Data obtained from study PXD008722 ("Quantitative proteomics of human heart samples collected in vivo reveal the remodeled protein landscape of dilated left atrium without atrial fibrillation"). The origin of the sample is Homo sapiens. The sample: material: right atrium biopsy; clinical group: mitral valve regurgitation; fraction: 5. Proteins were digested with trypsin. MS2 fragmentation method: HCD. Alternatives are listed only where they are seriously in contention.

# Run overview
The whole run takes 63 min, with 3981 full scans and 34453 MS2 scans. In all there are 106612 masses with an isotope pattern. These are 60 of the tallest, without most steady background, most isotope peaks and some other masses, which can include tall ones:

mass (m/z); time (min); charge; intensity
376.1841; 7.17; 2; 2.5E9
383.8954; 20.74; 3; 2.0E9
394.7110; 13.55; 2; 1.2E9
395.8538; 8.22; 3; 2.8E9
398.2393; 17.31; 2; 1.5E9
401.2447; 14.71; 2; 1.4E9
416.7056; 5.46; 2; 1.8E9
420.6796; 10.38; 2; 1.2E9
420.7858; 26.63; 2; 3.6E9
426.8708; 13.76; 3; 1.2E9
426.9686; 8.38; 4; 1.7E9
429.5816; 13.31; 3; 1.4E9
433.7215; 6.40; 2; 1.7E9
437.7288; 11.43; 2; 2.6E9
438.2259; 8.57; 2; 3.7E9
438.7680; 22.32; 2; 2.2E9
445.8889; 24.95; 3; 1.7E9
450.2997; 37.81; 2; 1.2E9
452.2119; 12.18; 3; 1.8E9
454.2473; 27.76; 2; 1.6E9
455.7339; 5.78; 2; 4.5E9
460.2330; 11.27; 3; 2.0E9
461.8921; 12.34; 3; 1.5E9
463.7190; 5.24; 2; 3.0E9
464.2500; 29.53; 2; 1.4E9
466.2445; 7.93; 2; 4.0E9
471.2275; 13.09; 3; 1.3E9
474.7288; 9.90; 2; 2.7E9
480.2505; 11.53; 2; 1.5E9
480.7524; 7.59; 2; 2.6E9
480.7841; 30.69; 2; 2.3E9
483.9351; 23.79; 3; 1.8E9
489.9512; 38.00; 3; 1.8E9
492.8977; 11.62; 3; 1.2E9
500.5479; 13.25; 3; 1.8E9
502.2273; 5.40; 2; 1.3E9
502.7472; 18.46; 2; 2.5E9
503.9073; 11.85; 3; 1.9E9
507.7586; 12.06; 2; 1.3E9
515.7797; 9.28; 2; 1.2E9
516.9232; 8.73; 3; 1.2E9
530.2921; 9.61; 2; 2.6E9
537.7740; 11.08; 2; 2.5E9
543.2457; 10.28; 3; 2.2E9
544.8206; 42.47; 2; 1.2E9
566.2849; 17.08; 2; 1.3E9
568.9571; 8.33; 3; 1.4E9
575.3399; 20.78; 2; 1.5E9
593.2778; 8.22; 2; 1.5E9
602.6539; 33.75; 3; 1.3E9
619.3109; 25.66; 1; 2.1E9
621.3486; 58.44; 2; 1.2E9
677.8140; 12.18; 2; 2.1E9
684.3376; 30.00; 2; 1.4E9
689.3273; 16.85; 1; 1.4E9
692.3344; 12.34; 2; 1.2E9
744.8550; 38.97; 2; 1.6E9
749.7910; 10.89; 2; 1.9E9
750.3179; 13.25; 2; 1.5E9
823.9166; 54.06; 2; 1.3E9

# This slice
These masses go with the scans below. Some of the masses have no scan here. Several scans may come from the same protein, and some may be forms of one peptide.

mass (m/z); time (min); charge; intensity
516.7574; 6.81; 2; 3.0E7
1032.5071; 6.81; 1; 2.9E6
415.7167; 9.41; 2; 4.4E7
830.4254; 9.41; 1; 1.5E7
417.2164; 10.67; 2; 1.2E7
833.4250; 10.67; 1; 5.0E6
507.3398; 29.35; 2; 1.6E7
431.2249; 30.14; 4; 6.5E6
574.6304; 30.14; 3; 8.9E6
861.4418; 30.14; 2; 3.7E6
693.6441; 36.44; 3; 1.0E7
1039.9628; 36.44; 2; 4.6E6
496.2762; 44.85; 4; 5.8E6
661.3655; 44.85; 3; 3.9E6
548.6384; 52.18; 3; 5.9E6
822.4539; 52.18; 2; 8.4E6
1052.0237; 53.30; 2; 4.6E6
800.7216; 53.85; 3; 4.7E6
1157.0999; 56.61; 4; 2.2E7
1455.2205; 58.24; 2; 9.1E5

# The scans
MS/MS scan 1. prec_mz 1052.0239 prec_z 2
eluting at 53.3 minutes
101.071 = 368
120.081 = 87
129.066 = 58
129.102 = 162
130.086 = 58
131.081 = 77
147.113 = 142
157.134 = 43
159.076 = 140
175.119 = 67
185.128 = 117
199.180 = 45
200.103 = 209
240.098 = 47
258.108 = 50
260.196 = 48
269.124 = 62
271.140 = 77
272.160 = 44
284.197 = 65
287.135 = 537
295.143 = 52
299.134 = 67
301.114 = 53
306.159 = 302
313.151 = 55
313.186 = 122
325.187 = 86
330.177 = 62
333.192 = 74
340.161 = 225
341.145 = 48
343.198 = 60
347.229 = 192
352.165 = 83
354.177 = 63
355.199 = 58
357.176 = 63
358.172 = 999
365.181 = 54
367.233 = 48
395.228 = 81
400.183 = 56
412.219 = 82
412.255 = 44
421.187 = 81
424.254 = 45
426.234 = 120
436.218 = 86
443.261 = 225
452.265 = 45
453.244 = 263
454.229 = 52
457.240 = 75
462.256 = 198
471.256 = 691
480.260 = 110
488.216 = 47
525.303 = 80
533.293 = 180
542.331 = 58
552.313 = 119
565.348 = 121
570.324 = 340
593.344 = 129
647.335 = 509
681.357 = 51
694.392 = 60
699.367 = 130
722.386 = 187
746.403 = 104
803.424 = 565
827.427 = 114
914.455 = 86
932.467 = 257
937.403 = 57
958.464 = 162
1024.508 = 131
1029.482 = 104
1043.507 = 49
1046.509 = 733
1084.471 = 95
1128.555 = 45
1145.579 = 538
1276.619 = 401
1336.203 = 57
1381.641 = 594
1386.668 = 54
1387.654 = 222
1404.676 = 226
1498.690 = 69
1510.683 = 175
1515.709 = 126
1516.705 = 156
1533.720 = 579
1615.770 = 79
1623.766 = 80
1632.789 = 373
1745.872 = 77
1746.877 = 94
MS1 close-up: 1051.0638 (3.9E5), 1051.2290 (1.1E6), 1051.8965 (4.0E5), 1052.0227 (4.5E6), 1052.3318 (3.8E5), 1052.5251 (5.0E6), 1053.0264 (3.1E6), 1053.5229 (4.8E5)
What each peak is: 147.113 is y1; 260.196 is y2; 347.229 is y3; 462.256 is y4; 533.293 is y5; 647.335 is y6; 746.403 is y7; 803.424 is y8; 932.467 is y9; 1046.509 is y10; 1145.579 is y11; 1276.619 is y12; 1404.676 is y13; 1533.720 is y14; 1632.789 is y15; 1745.872 is y16; 159.076 is b2; 287.135 is b3; 358.172 is b4; 471.256 is b5; 570.324 is b6; 699.367 is b7; 827.427 is b8; 958.464 is b9; 129.102 is y1-H2O; 130.086 is y1-NH3; 914.455 is y9-H2O; 1029.482 is y10-NH3; 1128.555 is y11-NH3; 1386.668 is y13-H2O; 1387.654 is y13-NH3; 1515.709 is y14-H2O; 1516.705 is y14-NH3; 1615.770 is y15-NH3; 269.124 is b3-H2O; 340.161 is b4-H2O; 341.145 is b4-NH3; 453.244 is b5-H2O; 454.229 is b5-NH3; 552.313 is b6-H2O; 681.357 is b7-H2O; 1623.766 is b16-H2O; 131.081 is a2; 330.177 is a4; 443.261 is a5; 542.331 is a6; 1043.507 is precursor-NH3 2+; 157.134 is int AL-CO; 185.128 is int AL; 200.103 is int AQ; 240.098 is int EQ-H2O; 258.108 is int EQ; 271.140 is int AQA; 284.197 is int ALV; 301.114 is int NEG; 313.186 is int QAL; 357.176 is int VEQ; 400.183 is int VNEG; 412.255 is int QALV; 488.216 is int VEQM; 101.071 is imm Q; 1746.877 is y16 isotope
Rank 1: SAQALVEQMVNEGVNADSIK [99%]
Protein: Dystrophin (DMD, P11532)

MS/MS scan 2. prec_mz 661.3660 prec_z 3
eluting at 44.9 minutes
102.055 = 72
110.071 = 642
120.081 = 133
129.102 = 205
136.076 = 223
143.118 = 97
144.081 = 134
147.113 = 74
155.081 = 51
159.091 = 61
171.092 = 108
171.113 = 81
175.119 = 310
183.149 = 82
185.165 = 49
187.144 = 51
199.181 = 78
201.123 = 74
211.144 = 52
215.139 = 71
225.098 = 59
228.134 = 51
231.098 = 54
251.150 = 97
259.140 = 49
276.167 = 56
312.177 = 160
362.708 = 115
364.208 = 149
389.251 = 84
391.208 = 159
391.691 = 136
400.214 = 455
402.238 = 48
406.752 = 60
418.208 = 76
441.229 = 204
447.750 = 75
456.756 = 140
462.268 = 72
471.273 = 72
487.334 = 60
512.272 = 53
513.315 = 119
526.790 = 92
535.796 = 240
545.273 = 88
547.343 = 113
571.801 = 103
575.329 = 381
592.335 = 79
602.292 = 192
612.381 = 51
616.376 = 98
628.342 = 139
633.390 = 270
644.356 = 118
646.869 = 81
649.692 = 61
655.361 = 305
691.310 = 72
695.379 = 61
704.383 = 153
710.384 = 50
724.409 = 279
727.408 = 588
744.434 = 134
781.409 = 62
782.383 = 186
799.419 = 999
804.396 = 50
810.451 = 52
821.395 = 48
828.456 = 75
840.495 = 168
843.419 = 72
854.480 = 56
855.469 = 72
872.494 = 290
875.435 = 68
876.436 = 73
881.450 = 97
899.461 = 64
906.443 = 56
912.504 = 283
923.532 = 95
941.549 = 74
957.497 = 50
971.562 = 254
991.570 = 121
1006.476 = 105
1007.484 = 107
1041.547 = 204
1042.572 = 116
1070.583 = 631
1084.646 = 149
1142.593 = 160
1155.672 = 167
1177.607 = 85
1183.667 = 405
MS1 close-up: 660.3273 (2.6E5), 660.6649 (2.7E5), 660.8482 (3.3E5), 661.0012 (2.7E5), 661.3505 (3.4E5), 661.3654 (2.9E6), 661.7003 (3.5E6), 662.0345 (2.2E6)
What each peak is: 175.119 is y1; 276.167 is y2; 389.251 is y3; 575.329 is y4; 799.419 is y6; 400.214 is y6 2+; 912.504 is y7; 456.756 is y7 2+; 1041.547 is y8; 1142.593 is y9; 571.801 is y9 2+; 628.342 is y10 2+; 513.315 is b4; 612.381 is b5; 727.408 is b6; 364.208 is b6 2+; 840.495 is b7; 941.549 is b8; 471.273 is b8 2+; 1070.583 is b9; 535.796 is b9 2+; 1183.667 is b10; 592.335 is b10 2+; 704.383 is b12 2+; 259.140 is y2-NH3; 644.356 is y5-H2O; 781.409 is y6-H2O; 391.208 is y6-H2O 2+; 447.750 is y7-H2O 2+; 512.272 is y8-H2O 2+; 710.384 is b6-NH3; 923.532 is b8-H2O; 462.268 is b8-H2O 2+; 526.790 is b9-H2O 2+; 695.379 is b12-H2O 2+; 1155.672 is a10; 655.361 is precursor-H2O 3+; 187.144 is int IT-CO; 215.139 is int IT; 225.098 is int HS; 231.098 is int TE; 251.150 is int LH; 102.055 is imm E; 110.071 is imm H; 159.091 is imm W
Rank 1: KRLDVDITELHSWITR [99%]
Protein: Dystrophin (DMD, P11532)

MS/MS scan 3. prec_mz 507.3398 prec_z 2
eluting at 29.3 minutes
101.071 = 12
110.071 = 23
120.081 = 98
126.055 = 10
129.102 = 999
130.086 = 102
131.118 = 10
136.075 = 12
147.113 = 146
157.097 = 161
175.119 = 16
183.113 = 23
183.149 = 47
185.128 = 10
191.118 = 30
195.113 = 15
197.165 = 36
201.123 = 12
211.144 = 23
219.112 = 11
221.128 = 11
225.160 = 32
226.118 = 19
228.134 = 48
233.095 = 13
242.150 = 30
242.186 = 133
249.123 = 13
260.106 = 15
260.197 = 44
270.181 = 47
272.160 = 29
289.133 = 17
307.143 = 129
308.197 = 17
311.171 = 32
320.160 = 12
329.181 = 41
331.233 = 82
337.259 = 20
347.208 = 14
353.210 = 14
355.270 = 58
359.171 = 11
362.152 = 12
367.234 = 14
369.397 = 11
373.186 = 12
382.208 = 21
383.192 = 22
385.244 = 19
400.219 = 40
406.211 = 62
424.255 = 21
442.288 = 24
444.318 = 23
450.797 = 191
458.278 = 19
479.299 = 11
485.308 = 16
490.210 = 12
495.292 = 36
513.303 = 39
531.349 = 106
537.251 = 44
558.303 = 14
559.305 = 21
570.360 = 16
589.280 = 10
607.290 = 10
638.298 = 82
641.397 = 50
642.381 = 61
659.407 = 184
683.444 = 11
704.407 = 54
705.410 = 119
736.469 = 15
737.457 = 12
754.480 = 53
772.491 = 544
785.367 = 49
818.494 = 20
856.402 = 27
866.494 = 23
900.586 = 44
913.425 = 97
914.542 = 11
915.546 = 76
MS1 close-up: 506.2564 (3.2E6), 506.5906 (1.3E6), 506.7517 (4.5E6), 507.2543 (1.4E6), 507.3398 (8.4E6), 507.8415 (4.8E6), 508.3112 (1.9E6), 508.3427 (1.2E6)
What each peak is: 147.113 is y1; 260.197 is y2; 331.233 is y3; 444.318 is y4; 531.349 is y5; 659.407 is y6; 772.491 is y7; 900.586 is y8; 450.797 is y8 2+; 242.186 is b2; 355.270 is b3; 570.360 is b5; 683.444 is b6; 754.480 is b7; 129.102 is y1-H2O; 130.086 is y1-NH3; 641.397 is y6-H2O; 642.381 is y6-NH3; 442.288 is y8-NH3 2+; 225.160 is b2-NH3; 337.259 is b3-H2O; 736.469 is b7-H2O; 737.457 is b7-NH3; 272.160 is int SIA; 311.171 is int IQS-H2O; 329.181 is int IQS; 385.244 is int SIAL; 400.219 is int QSIA; 101.071 is imm Q
Rank 1: LKIQSIALK [99%]
Protein: Dystrophin (DMD, P11532)

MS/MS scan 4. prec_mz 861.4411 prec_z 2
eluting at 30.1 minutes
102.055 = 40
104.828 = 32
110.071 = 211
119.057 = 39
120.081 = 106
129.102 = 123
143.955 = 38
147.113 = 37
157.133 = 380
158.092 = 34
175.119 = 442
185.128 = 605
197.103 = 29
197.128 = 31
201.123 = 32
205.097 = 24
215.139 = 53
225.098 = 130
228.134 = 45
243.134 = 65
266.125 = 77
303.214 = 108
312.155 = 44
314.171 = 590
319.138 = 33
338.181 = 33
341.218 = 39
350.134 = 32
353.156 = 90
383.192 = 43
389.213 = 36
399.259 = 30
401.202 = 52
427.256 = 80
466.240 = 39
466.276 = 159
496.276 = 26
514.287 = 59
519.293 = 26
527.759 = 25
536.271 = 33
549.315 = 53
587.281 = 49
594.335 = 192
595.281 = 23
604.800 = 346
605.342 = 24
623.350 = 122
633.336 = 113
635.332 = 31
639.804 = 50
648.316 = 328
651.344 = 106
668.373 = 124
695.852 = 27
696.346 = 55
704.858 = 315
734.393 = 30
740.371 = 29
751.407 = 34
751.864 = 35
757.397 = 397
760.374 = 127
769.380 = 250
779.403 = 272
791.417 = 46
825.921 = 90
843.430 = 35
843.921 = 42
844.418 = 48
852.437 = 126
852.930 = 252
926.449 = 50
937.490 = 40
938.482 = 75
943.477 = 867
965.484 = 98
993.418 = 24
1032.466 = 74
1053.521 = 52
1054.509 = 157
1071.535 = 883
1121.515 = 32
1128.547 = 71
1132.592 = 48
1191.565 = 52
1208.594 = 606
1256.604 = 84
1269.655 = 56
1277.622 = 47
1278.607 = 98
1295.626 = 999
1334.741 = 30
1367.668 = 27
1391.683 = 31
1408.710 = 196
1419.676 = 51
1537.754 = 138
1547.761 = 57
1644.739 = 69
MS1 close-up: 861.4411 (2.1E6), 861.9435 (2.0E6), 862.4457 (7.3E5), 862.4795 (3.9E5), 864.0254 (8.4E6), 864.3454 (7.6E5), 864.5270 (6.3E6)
What each peak is: 175.119 is y1; 303.214 is y2; 466.276 is y3; 594.335 is y4; 757.397 is y5; 943.477 is y6; 1071.535 is y7; 536.271 is y7 2+; 1208.594 is y8; 604.800 is y8 2+; 1295.626 is y9; 648.316 is y9 2+; 1408.710 is y10; 704.858 is y10 2+; 1537.754 is y11; 769.380 is y11 2+; 825.921 is y12 2+; 185.128 is b2; 314.171 is b3; 427.256 is b4; 514.287 is b5; 651.344 is b6; 779.403 is b7; 965.484 is b8; 1128.547 is b9; 1256.604 is b10; 1419.676 is b11; 1547.761 is b12; 158.092 is y1-NH3; 740.371 is y5-NH3; 926.449 is y6-NH3; 1054.509 is y7-NH3; 527.759 is y7-NH3 2+; 1191.565 is y8-NH3; 1277.622 is y9-H2O; 1278.607 is y9-NH3; 639.804 is y9-NH3 2+; 1391.683 is y10-NH3; 695.852 is y10-H2O 2+; 696.346 is y10-NH3 2+; 760.374 is y11-H2O 2+; 496.276 is b5-H2O; 633.336 is b6-H2O; 157.133 is a2; 399.259 is a4; 623.350 is a6; 751.407 is a7; 937.490 is a8; 852.437 is precursor-H2O 2+; 852.930 is precursor-NH3 2+; 197.103 is int SH-CO; 201.123 is int IS; 215.139 is int LE-CO; 225.098 is int SH; 243.134 is int LE; 266.125 is int HQ; 338.181 is int ISH; 353.156 is int SHQ; 466.240 is int ISHQ; 102.055 is imm E; 110.071 is imm H
Rank 1: ALEISHQWYQYKR [99%]
Protein: Dystrophin (DMD, P11532)
Further peaks fit a co-eluting peptide: VQLLHSQNTSLINQK (2+, m/z 861.98): 147.113 is y1; 228.134 is b2; 341.218 is b3; 389.213 is y3; 1132.592 is y10; 1269.655 is y11; 1334.741 is b12

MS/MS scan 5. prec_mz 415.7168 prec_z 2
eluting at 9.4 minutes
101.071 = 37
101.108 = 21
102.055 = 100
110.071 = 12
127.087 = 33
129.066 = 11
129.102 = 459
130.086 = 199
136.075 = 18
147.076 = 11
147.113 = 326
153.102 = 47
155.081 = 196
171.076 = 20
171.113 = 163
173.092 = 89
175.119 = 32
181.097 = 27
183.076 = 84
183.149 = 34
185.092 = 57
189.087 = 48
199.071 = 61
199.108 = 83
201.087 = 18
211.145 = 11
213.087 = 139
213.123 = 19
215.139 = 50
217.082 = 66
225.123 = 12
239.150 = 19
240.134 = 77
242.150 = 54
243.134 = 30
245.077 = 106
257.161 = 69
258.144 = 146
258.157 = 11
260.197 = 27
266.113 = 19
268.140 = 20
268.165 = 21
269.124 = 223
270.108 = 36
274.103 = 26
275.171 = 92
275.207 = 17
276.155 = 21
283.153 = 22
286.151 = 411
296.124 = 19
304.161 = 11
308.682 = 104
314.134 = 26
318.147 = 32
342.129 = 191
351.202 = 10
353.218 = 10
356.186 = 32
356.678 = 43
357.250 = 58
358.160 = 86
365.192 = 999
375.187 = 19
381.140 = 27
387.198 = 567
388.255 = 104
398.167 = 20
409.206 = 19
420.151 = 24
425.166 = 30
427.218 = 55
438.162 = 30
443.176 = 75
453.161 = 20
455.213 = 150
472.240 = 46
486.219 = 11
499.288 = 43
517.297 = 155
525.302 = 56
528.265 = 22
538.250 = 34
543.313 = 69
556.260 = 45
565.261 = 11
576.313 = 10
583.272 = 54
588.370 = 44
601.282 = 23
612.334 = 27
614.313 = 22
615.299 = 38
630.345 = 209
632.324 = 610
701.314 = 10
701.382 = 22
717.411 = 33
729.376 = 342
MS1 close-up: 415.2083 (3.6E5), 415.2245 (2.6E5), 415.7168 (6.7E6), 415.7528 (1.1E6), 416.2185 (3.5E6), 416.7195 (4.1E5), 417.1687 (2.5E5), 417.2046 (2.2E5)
What each peak is: 147.113 is y1; 275.171 is y2; 388.255 is y3; 517.297 is y4; 632.324 is y5; 729.376 is y6; 365.192 is y6 2+; 199.108 is b2; 314.134 is b3; 443.176 is b4; 556.260 is b5; 129.102 is y1-H2O; 130.086 is y1-NH3; 257.161 is y2-H2O; 258.144 is y2-NH3; 499.288 is y4-H2O; 614.313 is y5-H2O; 615.299 is y5-NH3; 356.186 is y6-H2O 2+; 356.678 is y6-NH3 2+; 181.097 is b2-H2O; 296.124 is b3-H2O; 425.166 is b4-H2O; 538.250 is b5-H2O; 171.113 is a2; 528.265 is a5; 185.092 is int PD-CO; 213.087 is int PD; 215.139 is int EL-CO; 217.082 is int DE-CO; 225.123 is int EL-H2O; 242.150 is int LQ; 243.134 is int EL; 245.077 is int DE; 342.129 is int PDE; 358.160 is int DEL; 455.213 is int PDEL; 486.219 is int DELQ; 583.272 is int PDELQ; 101.071 is imm Q; 101.108 is imm K; 102.055 is imm E
Rank 1: TPDELQK [99%]
Protein: Dystrophin (DMD, P11532)

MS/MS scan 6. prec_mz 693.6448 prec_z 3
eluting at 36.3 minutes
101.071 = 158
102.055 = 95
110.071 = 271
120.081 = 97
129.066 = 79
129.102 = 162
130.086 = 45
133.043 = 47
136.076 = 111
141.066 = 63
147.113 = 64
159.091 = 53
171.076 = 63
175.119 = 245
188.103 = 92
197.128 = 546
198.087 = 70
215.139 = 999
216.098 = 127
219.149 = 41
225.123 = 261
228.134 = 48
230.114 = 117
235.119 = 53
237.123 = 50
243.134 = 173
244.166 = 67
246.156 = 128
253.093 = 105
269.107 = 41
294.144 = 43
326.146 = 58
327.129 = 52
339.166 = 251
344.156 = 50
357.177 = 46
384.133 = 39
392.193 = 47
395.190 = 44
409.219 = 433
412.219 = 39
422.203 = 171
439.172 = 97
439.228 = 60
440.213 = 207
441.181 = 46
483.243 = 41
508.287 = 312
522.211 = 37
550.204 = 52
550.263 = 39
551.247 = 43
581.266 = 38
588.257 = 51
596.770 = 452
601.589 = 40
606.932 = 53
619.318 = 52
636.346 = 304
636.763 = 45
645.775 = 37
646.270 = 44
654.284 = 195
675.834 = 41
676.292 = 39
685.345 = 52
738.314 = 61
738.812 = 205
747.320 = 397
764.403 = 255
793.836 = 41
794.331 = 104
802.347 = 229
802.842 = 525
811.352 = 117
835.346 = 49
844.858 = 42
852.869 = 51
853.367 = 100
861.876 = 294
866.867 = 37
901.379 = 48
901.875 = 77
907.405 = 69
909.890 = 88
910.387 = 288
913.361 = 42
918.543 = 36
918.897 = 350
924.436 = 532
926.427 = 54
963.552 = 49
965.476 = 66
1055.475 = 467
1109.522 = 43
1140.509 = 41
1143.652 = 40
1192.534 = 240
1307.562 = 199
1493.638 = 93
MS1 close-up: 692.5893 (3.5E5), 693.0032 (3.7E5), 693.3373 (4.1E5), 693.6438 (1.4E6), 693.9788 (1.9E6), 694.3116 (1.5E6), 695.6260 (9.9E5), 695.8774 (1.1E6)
What each peak is: 175.119 is y1; 246.156 is y2; 409.219 is y3; 508.287 is y4; 636.346 is y5; 764.403 is y6; 924.436 is y7; 1055.475 is y8; 1192.534 is y9; 596.770 is y9 2+; 1307.562 is y10; 654.284 is y10 2+; 1493.638 is y11; 747.320 is y11 2+; 811.352 is y12 2+; 861.876 is y13 2+; 918.897 is y14 2+; 243.134 is b2; 357.177 is b3; 392.193 is y3-NH3; 619.318 is y5-NH3; 907.405 is y7-NH3; 588.257 is y9-NH3 2+; 645.775 is y10-NH3 2+; 738.314 is y11-H2O 2+; 738.812 is y11-NH3 2+; 802.347 is y12-H2O 2+; 802.842 is y12-NH3 2+; 852.869 is y13-H2O 2+; 853.367 is y13-NH3 2+; 909.890 is y14-H2O 2+; 910.387 is y14-NH3 2+; 225.123 is b2-H2O; 339.166 is b3-H2O; 440.213 is b4-H2O; 102.055 is a1; 215.139 is a2; 188.103 is int NT-CO; 198.087 is int NT-H2O; 216.098 is int NT; 228.134 is int LN; 230.114 is int TQ; 253.093 is int DH; 269.107 is int HM; 326.146 is int NTQ-H2O; 344.156 is int NTQ; 384.133 is int DHM; 439.172 is int WDH; 101.071 is imm Q; 110.071 is imm H; 133.043 is imm C(cam); 136.076 is imm Y; 159.091 is imm W; 646.270 is y10-NH3 2+ isotope
Rank 1: ELNTQWDHMC[+57.0215]QQVYAR [99%]
Protein: Dystrophin (DMD, P11532)

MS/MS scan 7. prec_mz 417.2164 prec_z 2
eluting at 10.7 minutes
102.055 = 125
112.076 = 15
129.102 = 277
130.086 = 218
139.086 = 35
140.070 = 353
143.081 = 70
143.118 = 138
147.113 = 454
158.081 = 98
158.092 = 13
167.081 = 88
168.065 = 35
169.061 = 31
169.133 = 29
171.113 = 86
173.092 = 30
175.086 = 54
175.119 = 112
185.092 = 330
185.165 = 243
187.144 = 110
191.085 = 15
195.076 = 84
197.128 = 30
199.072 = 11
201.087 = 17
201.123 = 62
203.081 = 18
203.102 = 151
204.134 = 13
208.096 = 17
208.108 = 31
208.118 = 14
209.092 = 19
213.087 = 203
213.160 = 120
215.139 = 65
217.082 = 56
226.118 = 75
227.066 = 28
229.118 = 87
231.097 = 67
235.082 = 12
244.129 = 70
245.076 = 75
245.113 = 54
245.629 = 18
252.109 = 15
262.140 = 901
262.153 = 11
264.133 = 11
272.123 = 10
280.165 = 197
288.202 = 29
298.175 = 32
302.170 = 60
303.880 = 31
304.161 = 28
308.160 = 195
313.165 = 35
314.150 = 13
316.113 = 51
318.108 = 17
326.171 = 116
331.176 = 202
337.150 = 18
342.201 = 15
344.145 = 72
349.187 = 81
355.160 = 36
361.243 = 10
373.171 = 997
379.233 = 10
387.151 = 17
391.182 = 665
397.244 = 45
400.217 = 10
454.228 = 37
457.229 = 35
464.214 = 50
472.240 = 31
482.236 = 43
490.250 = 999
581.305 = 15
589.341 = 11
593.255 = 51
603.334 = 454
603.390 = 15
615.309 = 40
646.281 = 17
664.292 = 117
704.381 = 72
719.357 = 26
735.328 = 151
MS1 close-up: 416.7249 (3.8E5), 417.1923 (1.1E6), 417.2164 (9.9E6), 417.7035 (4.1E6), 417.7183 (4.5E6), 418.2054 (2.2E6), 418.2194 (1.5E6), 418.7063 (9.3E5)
What each peak is: 147.113 is y1; 262.140 is y2; 391.182 is y3; 490.250 is y4; 245.629 is y4 2+; 603.334 is y5; 302.170 is y5 2+; 704.381 is y6; 231.097 is b2; 129.102 is y1-H2O; 130.086 is y1-NH3; 244.129 is y2-H2O; 245.113 is y2-NH3; 373.171 is y3-H2O; 472.240 is y4-H2O; 213.087 is b2-H2O; 326.171 is b3-H2O; 102.055 is a1; 203.102 is a2; 185.165 is int LV-CO; 187.144 is int TL-CO; 197.128 is int TL-H2O; 201.123 is int VE-CO; 213.160 is int LV; 215.139 is int TL; 217.082 is int ED-CO; 227.066 is int ED-H2O; 229.118 is int VE; 245.076 is int ED; 342.201 is int LVE; 344.145 is int VED; 457.229 is int LVED
Rank 1: ETLVEDK [99%]
Protein: Dystrophin (DMD, P11532)

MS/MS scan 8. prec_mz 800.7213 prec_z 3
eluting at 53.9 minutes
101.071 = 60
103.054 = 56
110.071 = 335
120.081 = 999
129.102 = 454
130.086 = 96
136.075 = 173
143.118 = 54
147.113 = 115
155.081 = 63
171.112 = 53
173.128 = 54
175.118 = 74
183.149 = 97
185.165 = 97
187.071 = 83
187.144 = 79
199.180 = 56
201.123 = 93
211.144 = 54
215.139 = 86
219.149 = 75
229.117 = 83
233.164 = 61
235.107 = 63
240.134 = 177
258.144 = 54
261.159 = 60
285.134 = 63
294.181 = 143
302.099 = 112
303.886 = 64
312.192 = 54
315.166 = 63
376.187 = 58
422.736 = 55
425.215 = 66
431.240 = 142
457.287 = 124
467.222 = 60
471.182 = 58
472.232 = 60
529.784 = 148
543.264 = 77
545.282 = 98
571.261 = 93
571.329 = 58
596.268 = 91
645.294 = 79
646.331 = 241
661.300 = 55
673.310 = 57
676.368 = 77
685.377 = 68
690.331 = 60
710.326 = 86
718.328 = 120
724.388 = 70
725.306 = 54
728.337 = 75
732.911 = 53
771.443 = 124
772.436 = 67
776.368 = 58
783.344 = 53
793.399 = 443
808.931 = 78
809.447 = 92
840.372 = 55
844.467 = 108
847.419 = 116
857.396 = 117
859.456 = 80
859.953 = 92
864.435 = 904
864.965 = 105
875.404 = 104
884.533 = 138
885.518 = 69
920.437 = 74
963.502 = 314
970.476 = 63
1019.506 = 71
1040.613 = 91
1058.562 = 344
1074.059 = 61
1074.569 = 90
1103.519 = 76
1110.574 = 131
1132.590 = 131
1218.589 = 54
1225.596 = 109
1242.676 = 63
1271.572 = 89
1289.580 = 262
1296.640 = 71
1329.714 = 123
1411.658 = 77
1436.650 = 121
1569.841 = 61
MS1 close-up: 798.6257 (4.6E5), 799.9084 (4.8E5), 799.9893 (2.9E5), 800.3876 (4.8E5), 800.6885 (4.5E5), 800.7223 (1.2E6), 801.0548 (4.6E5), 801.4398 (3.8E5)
What each peak is: 147.113 is y1; 294.181 is y2; 431.240 is y3; 545.282 is y4; 646.331 is y5; 793.399 is y6; 864.435 is y7; 963.502 is y8; 1110.574 is y9; 1225.596 is y10; 1296.640 is y11; 1411.658 is y12; 258.144 is b2; 315.166 is b3; 728.337 is b7; 875.404 is b8; 1103.519 is b10; 1289.580 is b12; 645.294 is b12 2+; 1436.650 is b13; 129.102 is y1-H2O; 130.086 is y1-NH3; 776.368 is y6-NH3; 240.134 is b2-H2O; 425.215 is b4-H2O; 710.326 is b7-H2O; 857.396 is b8-H2O; 970.476 is b9-H2O; 1271.572 is b12-H2O; 143.118 is int VA-CO; 155.081 is int GP; 171.112 is int VA; 187.071 is int DA; 201.123 is int LD-CO; 229.117 is int LD; 233.164 is int FL-CO; 261.159 is int FL; 285.134 is int HF; 302.099 is int DAD; 376.187 is int FLD; 101.071 is imm Q; 110.071 is imm H; 120.081 is imm F
Rank 1: EKGQGPMFLDADFVAFTNHFK as its M+1 isotope [99%]
Protein: Dystrophin (DMD, P11532)

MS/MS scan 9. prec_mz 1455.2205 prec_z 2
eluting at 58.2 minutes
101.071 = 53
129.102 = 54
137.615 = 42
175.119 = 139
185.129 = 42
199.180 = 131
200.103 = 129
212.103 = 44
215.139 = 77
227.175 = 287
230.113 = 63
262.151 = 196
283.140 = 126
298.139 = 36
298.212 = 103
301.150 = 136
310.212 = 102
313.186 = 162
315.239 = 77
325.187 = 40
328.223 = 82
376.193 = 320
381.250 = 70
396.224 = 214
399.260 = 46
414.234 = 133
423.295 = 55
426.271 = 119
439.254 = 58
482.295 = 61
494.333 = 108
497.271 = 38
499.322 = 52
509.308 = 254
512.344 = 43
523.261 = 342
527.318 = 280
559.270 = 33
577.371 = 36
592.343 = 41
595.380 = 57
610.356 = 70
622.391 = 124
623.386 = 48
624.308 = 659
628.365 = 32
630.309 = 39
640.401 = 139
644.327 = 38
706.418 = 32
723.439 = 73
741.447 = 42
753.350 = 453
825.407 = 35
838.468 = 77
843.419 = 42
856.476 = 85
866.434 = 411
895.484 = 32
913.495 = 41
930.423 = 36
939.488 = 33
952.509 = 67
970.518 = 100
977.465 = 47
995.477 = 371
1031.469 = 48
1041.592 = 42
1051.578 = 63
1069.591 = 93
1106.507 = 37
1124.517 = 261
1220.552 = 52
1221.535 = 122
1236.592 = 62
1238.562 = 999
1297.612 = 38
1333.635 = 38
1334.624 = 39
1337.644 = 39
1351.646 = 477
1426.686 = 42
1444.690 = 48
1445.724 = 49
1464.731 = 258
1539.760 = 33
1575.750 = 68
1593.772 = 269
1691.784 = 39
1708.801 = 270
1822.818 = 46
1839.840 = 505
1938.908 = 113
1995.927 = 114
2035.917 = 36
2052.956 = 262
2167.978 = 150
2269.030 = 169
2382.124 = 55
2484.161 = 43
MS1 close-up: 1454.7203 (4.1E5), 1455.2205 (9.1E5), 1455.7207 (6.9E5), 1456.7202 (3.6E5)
What each peak is: 175.119 is y1; 262.151 is y2; 376.193 is y3; 523.261 is y4; 624.308 is y5; 753.350 is y6; 866.434 is y7; 995.477 is y8; 1124.517 is y9; 1238.562 is y10; 1351.646 is y11; 1464.731 is y12; 1593.772 is y13; 1708.801 is y14; 1839.840 is y15; 1938.908 is y16; 1995.927 is y17; 2052.956 is y18; 2167.978 is y19; 2269.030 is y20; 2382.124 is y21; 227.175 is b2; 298.212 is b3; 426.271 is b4; 527.318 is b5; 640.401 is b6; 741.447 is b7; 856.476 is b8; 913.495 is b9; 970.518 is b10; 1069.591 is b11; 1444.690 is b14; 977.465 is y8-H2O; 1106.507 is y9-H2O; 1220.552 is y10-H2O; 1221.535 is y10-NH3; 1333.635 is y11-H2O; 1334.624 is y11-NH3; 1575.750 is y13-H2O; 1691.784 is y14-NH3; 1822.818 is y15-NH3; 2035.917 is y18-NH3; 509.308 is b5-H2O; 622.391 is b6-H2O; 723.439 is b7-H2O; 838.468 is b8-H2O; 895.484 is b9-H2O; 952.509 is b10-H2O; 1051.578 is b11-H2O; 1426.686 is b14-H2O; 1539.760 is b15-H2O; 199.180 is a2; 499.322 is a5; 1041.592 is a11; 185.129 is int LA; 200.103 is int AQ; 212.103 is int QT-H2O; 215.139 is int TL; 230.113 is int QT; 283.140 is int AQT-H2O; 301.150 is int AQT; 313.186 is int LAQ; 414.234 is int LAQT; 101.071 is imm Q
Rank 1: ILAQTLTDGGVMDELINEELETFNSR as its M+1 isotope [99%]
Protein: Dystrophin (DMD, P11532)

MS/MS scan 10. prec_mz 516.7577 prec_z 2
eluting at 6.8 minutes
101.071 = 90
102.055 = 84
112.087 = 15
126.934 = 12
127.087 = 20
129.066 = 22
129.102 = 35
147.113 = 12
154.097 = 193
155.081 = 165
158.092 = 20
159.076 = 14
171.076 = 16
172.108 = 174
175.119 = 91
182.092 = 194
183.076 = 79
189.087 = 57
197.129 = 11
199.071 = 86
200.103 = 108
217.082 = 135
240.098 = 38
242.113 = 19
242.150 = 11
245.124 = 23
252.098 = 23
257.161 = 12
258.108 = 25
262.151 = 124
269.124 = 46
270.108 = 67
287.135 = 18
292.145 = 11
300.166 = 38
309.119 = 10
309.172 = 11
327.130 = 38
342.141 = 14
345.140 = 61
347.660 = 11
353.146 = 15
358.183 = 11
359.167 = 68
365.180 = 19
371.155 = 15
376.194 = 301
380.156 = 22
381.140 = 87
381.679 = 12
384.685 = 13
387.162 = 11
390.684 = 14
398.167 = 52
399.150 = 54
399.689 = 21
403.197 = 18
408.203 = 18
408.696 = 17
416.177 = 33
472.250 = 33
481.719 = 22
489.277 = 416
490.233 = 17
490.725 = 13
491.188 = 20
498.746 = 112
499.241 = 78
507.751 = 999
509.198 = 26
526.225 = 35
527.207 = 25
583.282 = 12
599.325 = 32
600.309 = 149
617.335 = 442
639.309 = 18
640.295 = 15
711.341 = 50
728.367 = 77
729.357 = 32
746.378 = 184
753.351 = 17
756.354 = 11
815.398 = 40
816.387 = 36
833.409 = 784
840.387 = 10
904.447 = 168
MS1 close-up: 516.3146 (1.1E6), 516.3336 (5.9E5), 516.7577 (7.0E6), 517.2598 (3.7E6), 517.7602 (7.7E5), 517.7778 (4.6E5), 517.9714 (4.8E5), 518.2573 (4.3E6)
What each peak is: 175.119 is y1; 262.151 is y2; 376.194 is y3; 489.277 is y4; 617.335 is y5; 309.172 is y5 2+; 746.378 is y6; 833.409 is y7; 904.447 is y8; 200.103 is b2; 287.135 is b3; 416.177 is b4; 158.092 is y1-NH3; 245.124 is y2-NH3; 358.183 is y3-H2O; 359.167 is y3-NH3; 472.250 is y4-NH3; 599.325 is y5-H2O; 600.309 is y5-NH3; 300.166 is y5-H2O 2+; 728.367 is y6-H2O; 729.357 is y6-NH3; 365.180 is y6-NH3 2+; 815.398 is y7-H2O; 816.387 is y7-NH3; 408.203 is y7-H2O 2+; 408.696 is y7-NH3 2+; 182.092 is b2-H2O; 183.076 is b2-NH3; 269.124 is b3-H2O; 270.108 is b3-NH3; 398.167 is b4-H2O; 399.150 is b4-NH3; 526.225 is b5-H2O; 527.207 is b5-NH3; 639.309 is b6-H2O; 640.295 is b6-NH3; 753.351 is b7-H2O; 840.387 is b8-H2O; 101.071 is a1; 172.108 is a2; 507.751 is precursor-H2O 2+; 159.076 is int AS; 189.087 is int SE-CO; 199.071 is int SE-H2O; 217.082 is int SE; 240.098 is int EQ-H2O; 242.150 is int QL; 258.108 is int EQ; 327.130 is int SEQ-H2O; 345.140 is int SEQ; 102.055 is imm E; 112.087 is imm R-NH3
Rank 1: QASEQLNSR [99%]
Protein: Dystrophin (DMD, P11532)

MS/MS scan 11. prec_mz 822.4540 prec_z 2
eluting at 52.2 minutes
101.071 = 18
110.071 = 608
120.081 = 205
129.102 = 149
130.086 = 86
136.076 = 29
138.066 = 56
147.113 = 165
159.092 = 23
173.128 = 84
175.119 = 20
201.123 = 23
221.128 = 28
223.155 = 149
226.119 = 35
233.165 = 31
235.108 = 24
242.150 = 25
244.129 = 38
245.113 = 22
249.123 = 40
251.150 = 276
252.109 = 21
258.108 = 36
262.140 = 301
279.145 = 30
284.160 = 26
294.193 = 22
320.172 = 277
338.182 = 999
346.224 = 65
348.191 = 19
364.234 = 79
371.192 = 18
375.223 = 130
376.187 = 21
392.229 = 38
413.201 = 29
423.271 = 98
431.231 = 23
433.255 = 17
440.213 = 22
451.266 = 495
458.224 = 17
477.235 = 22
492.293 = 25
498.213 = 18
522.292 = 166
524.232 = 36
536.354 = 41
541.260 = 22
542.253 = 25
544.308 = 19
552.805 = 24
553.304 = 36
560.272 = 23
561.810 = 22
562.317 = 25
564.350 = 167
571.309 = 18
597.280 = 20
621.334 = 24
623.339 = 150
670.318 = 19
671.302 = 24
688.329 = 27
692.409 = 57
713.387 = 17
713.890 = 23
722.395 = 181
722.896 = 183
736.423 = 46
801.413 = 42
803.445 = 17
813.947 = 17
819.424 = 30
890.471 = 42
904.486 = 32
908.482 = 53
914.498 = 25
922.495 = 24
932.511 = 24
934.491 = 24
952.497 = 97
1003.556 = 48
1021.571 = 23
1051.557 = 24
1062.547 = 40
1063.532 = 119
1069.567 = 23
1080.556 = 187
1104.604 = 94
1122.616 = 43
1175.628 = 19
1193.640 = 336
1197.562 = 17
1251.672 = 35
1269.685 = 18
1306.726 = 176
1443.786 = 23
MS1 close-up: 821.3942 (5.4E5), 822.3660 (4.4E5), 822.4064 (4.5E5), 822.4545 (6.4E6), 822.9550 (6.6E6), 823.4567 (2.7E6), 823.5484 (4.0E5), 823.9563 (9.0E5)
What each peak is: 147.113 is y1; 262.140 is y2; 375.223 is y3; 522.292 is y4; 623.339 is y5; 736.423 is y6; 952.497 is y8; 1080.556 is y9; 1193.640 is y10; 1306.726 is y11; 1443.786 is y12; 722.395 is y12 2+; 201.123 is b2; 338.182 is b3; 451.266 is b4; 564.350 is b5; 692.409 is b6; 908.482 is b8; 1021.571 is b9; 1122.616 is b10; 561.810 is b10 2+; 1269.685 is b11; 129.102 is y1-H2O; 130.086 is y1-NH3; 244.129 is y2-H2O; 245.113 is y2-NH3; 934.491 is y8-H2O; 1062.547 is y9-H2O; 1063.532 is y9-NH3; 1175.628 is y10-H2O; 713.387 is y12-H2O 2+; 320.172 is b3-H2O; 433.255 is b4-H2O; 803.445 is b7-H2O; 890.471 is b8-H2O; 1003.556 is b9-H2O; 1104.604 is b10-H2O; 552.805 is b10-H2O 2+; 1251.672 is b11-H2O; 173.128 is a2; 423.271 is a4; 536.354 is a5; 813.947 is precursor-NH3 2+; 221.128 is int TF-CO; 223.155 is int LH-CO; 242.150 is int IQ; 249.123 is int TF; 251.150 is int LH; 258.108 is int QE; 364.234 is int LHL; 371.192 is int IQE; 376.187 is int FID; 458.224 is int IQES; 477.235 is int TFID; 492.293 is int HLIQ; 101.071 is imm Q; 110.071 is imm H; 120.081 is imm F; 562.317 is b10 2+ isotope; 713.890 is y12-H2O 2+ isotope; 722.896 is y12 2+ isotope
Rank 1: SLHLIQESLTFIDK [99%]
Protein: Dystrophin (DMD, P11532)

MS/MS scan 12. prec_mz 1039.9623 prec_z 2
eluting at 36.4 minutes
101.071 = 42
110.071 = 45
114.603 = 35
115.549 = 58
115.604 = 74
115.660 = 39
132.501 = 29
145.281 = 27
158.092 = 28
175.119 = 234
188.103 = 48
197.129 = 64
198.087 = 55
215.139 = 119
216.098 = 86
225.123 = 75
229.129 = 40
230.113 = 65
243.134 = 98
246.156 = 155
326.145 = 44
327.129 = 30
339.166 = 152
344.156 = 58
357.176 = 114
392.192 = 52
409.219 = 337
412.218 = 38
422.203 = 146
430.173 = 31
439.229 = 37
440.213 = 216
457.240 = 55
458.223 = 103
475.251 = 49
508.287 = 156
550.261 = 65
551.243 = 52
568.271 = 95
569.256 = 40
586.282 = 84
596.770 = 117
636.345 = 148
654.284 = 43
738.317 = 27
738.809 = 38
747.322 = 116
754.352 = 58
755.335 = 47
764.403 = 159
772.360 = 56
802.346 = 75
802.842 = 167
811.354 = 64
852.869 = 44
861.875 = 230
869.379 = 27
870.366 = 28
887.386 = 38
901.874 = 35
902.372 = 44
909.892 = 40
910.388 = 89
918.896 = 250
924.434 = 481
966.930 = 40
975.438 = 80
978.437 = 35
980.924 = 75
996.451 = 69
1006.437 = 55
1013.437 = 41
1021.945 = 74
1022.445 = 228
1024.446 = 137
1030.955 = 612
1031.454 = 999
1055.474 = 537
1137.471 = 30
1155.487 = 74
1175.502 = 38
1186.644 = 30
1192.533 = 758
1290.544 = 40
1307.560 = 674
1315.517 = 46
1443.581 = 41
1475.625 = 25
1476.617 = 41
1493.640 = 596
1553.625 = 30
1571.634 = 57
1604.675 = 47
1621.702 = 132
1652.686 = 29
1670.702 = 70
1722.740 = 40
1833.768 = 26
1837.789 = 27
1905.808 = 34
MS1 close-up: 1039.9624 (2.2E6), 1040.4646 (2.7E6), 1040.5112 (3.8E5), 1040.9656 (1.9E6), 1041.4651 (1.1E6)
Same neutral mass as scan 6, in a different charge state and at about the same time. Shared peaks include scan 6's y9 2+, y10, y10 2+, y11, y11 2+, y12 2+, y13 2+ and y14 2+.
What each peak is: 175.119 is y1; 246.156 is y2; 409.219 is y3; 508.287 is y4; 636.345 is y5; 764.403 is y6; 924.434 is y7; 1055.474 is y8; 1192.533 is y9; 596.770 is y9 2+; 1307.560 is y10; 654.284 is y10 2+; 1493.640 is y11; 747.322 is y11 2+; 1621.702 is y12; 811.354 is y12 2+; 1722.740 is y13; 861.875 is y13 2+; 918.896 is y14 2+; 975.438 is y15 2+; 243.134 is b2; 357.176 is b3; 458.223 is b4; 586.282 is b5; 772.360 is b6; 887.386 is b7; 1024.446 is b8; 1155.487 is b9; 1315.517 is b10; 1443.581 is b11; 1571.634 is b12; 1670.702 is b13; 1833.768 is b14; 158.092 is y1-NH3; 229.129 is y2-NH3; 392.192 is y3-NH3; 1175.502 is y9-NH3; 1290.544 is y10-NH3; 1475.625 is y11-H2O; 1476.617 is y11-NH3; 738.317 is y11-H2O 2+; 738.809 is y11-NH3 2+; 1604.675 is y12-NH3; 802.346 is y12-H2O 2+; 802.842 is y12-NH3 2+; 852.869 is y13-H2O 2+; 909.892 is y14-H2O 2+; 910.388 is y14-NH3 2+; 966.930 is y15-NH3 2+; 225.123 is b2-H2O; 339.166 is b3-H2O; 440.213 is b4-H2O; 568.271 is b5-H2O; 569.256 is b5-NH3; 754.352 is b6-H2O; 755.335 is b6-NH3; 869.379 is b7-H2O; 870.366 is b7-NH3; 1006.437 is b8-H2O; 1137.471 is b9-H2O; 1553.625 is b12-H2O; 1652.686 is b13-H2O; 215.139 is a2; 996.451 is a8; 1030.955 is precursor-H2O 2+; 1031.454 is precursor-NH3 2+; 188.103 is int NT-CO; 198.087 is int NT-H2O; 216.098 is int NT; 230.113 is int TQ; 326.145 is int NTQ-H2O; 344.156 is int NTQ; 430.173 is int QWD; 457.240 is int LNTQ; 101.071 is imm Q; 110.071 is imm H
Rank 1: ELNTQWDHMC[+57.0215]QQVYAR [99%]
Protein: Dystrophin (DMD, P11532)

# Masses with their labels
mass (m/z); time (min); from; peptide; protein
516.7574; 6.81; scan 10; QASEQLNSR; DMD
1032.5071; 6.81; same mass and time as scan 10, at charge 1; QASEQLNSR; DMD
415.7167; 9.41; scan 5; TPDELQK; DMD
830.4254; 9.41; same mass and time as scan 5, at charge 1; TPDELQK; DMD
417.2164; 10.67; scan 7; ETLVEDK; DMD
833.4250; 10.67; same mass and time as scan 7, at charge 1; ETLVEDK; DMD
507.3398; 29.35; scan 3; LKIQSIALK; DMD
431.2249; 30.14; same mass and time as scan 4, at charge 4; ALEISHQWYQYKR; DMD
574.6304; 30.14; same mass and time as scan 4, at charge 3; ALEISHQWYQYKR; DMD
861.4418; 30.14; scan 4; ALEISHQWYQYKR; DMD
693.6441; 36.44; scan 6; ELNTQWDHMC[+57.0215]QQVYAR; DMD
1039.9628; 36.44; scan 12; ELNTQWDHMC[+57.0215]QQVYAR; DMD
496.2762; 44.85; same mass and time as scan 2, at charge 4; KRLDVDITELHSWITR; DMD
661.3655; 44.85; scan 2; KRLDVDITELHSWITR; DMD
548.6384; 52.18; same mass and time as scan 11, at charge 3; SLHLIQESLTFIDK; DMD
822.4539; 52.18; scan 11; SLHLIQESLTFIDK; DMD
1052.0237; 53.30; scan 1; SAQALVEQMVNEGVNADSIK; DMD
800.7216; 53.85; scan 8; EKGQGPMFLDADFVAFTNHFK as its M+1 isotope; DMD
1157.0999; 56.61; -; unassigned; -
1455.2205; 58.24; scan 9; ILAQTLTDGGVMDELINEELETFNSR as its M+1 isotope; DMD

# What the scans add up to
- Scans 1, 2, 3, 4, 5, 6, 7, 8, 9, 10, 11 and 12: 11 peptides of Dystrophin (DMD, P11532). These scans cover residues 722-737, 783-811, 890-919, 1133-1148, 1189-1195, 1325-1350, 1378-1391, 1646-1652 and 1872-1884 of its 3685 residues.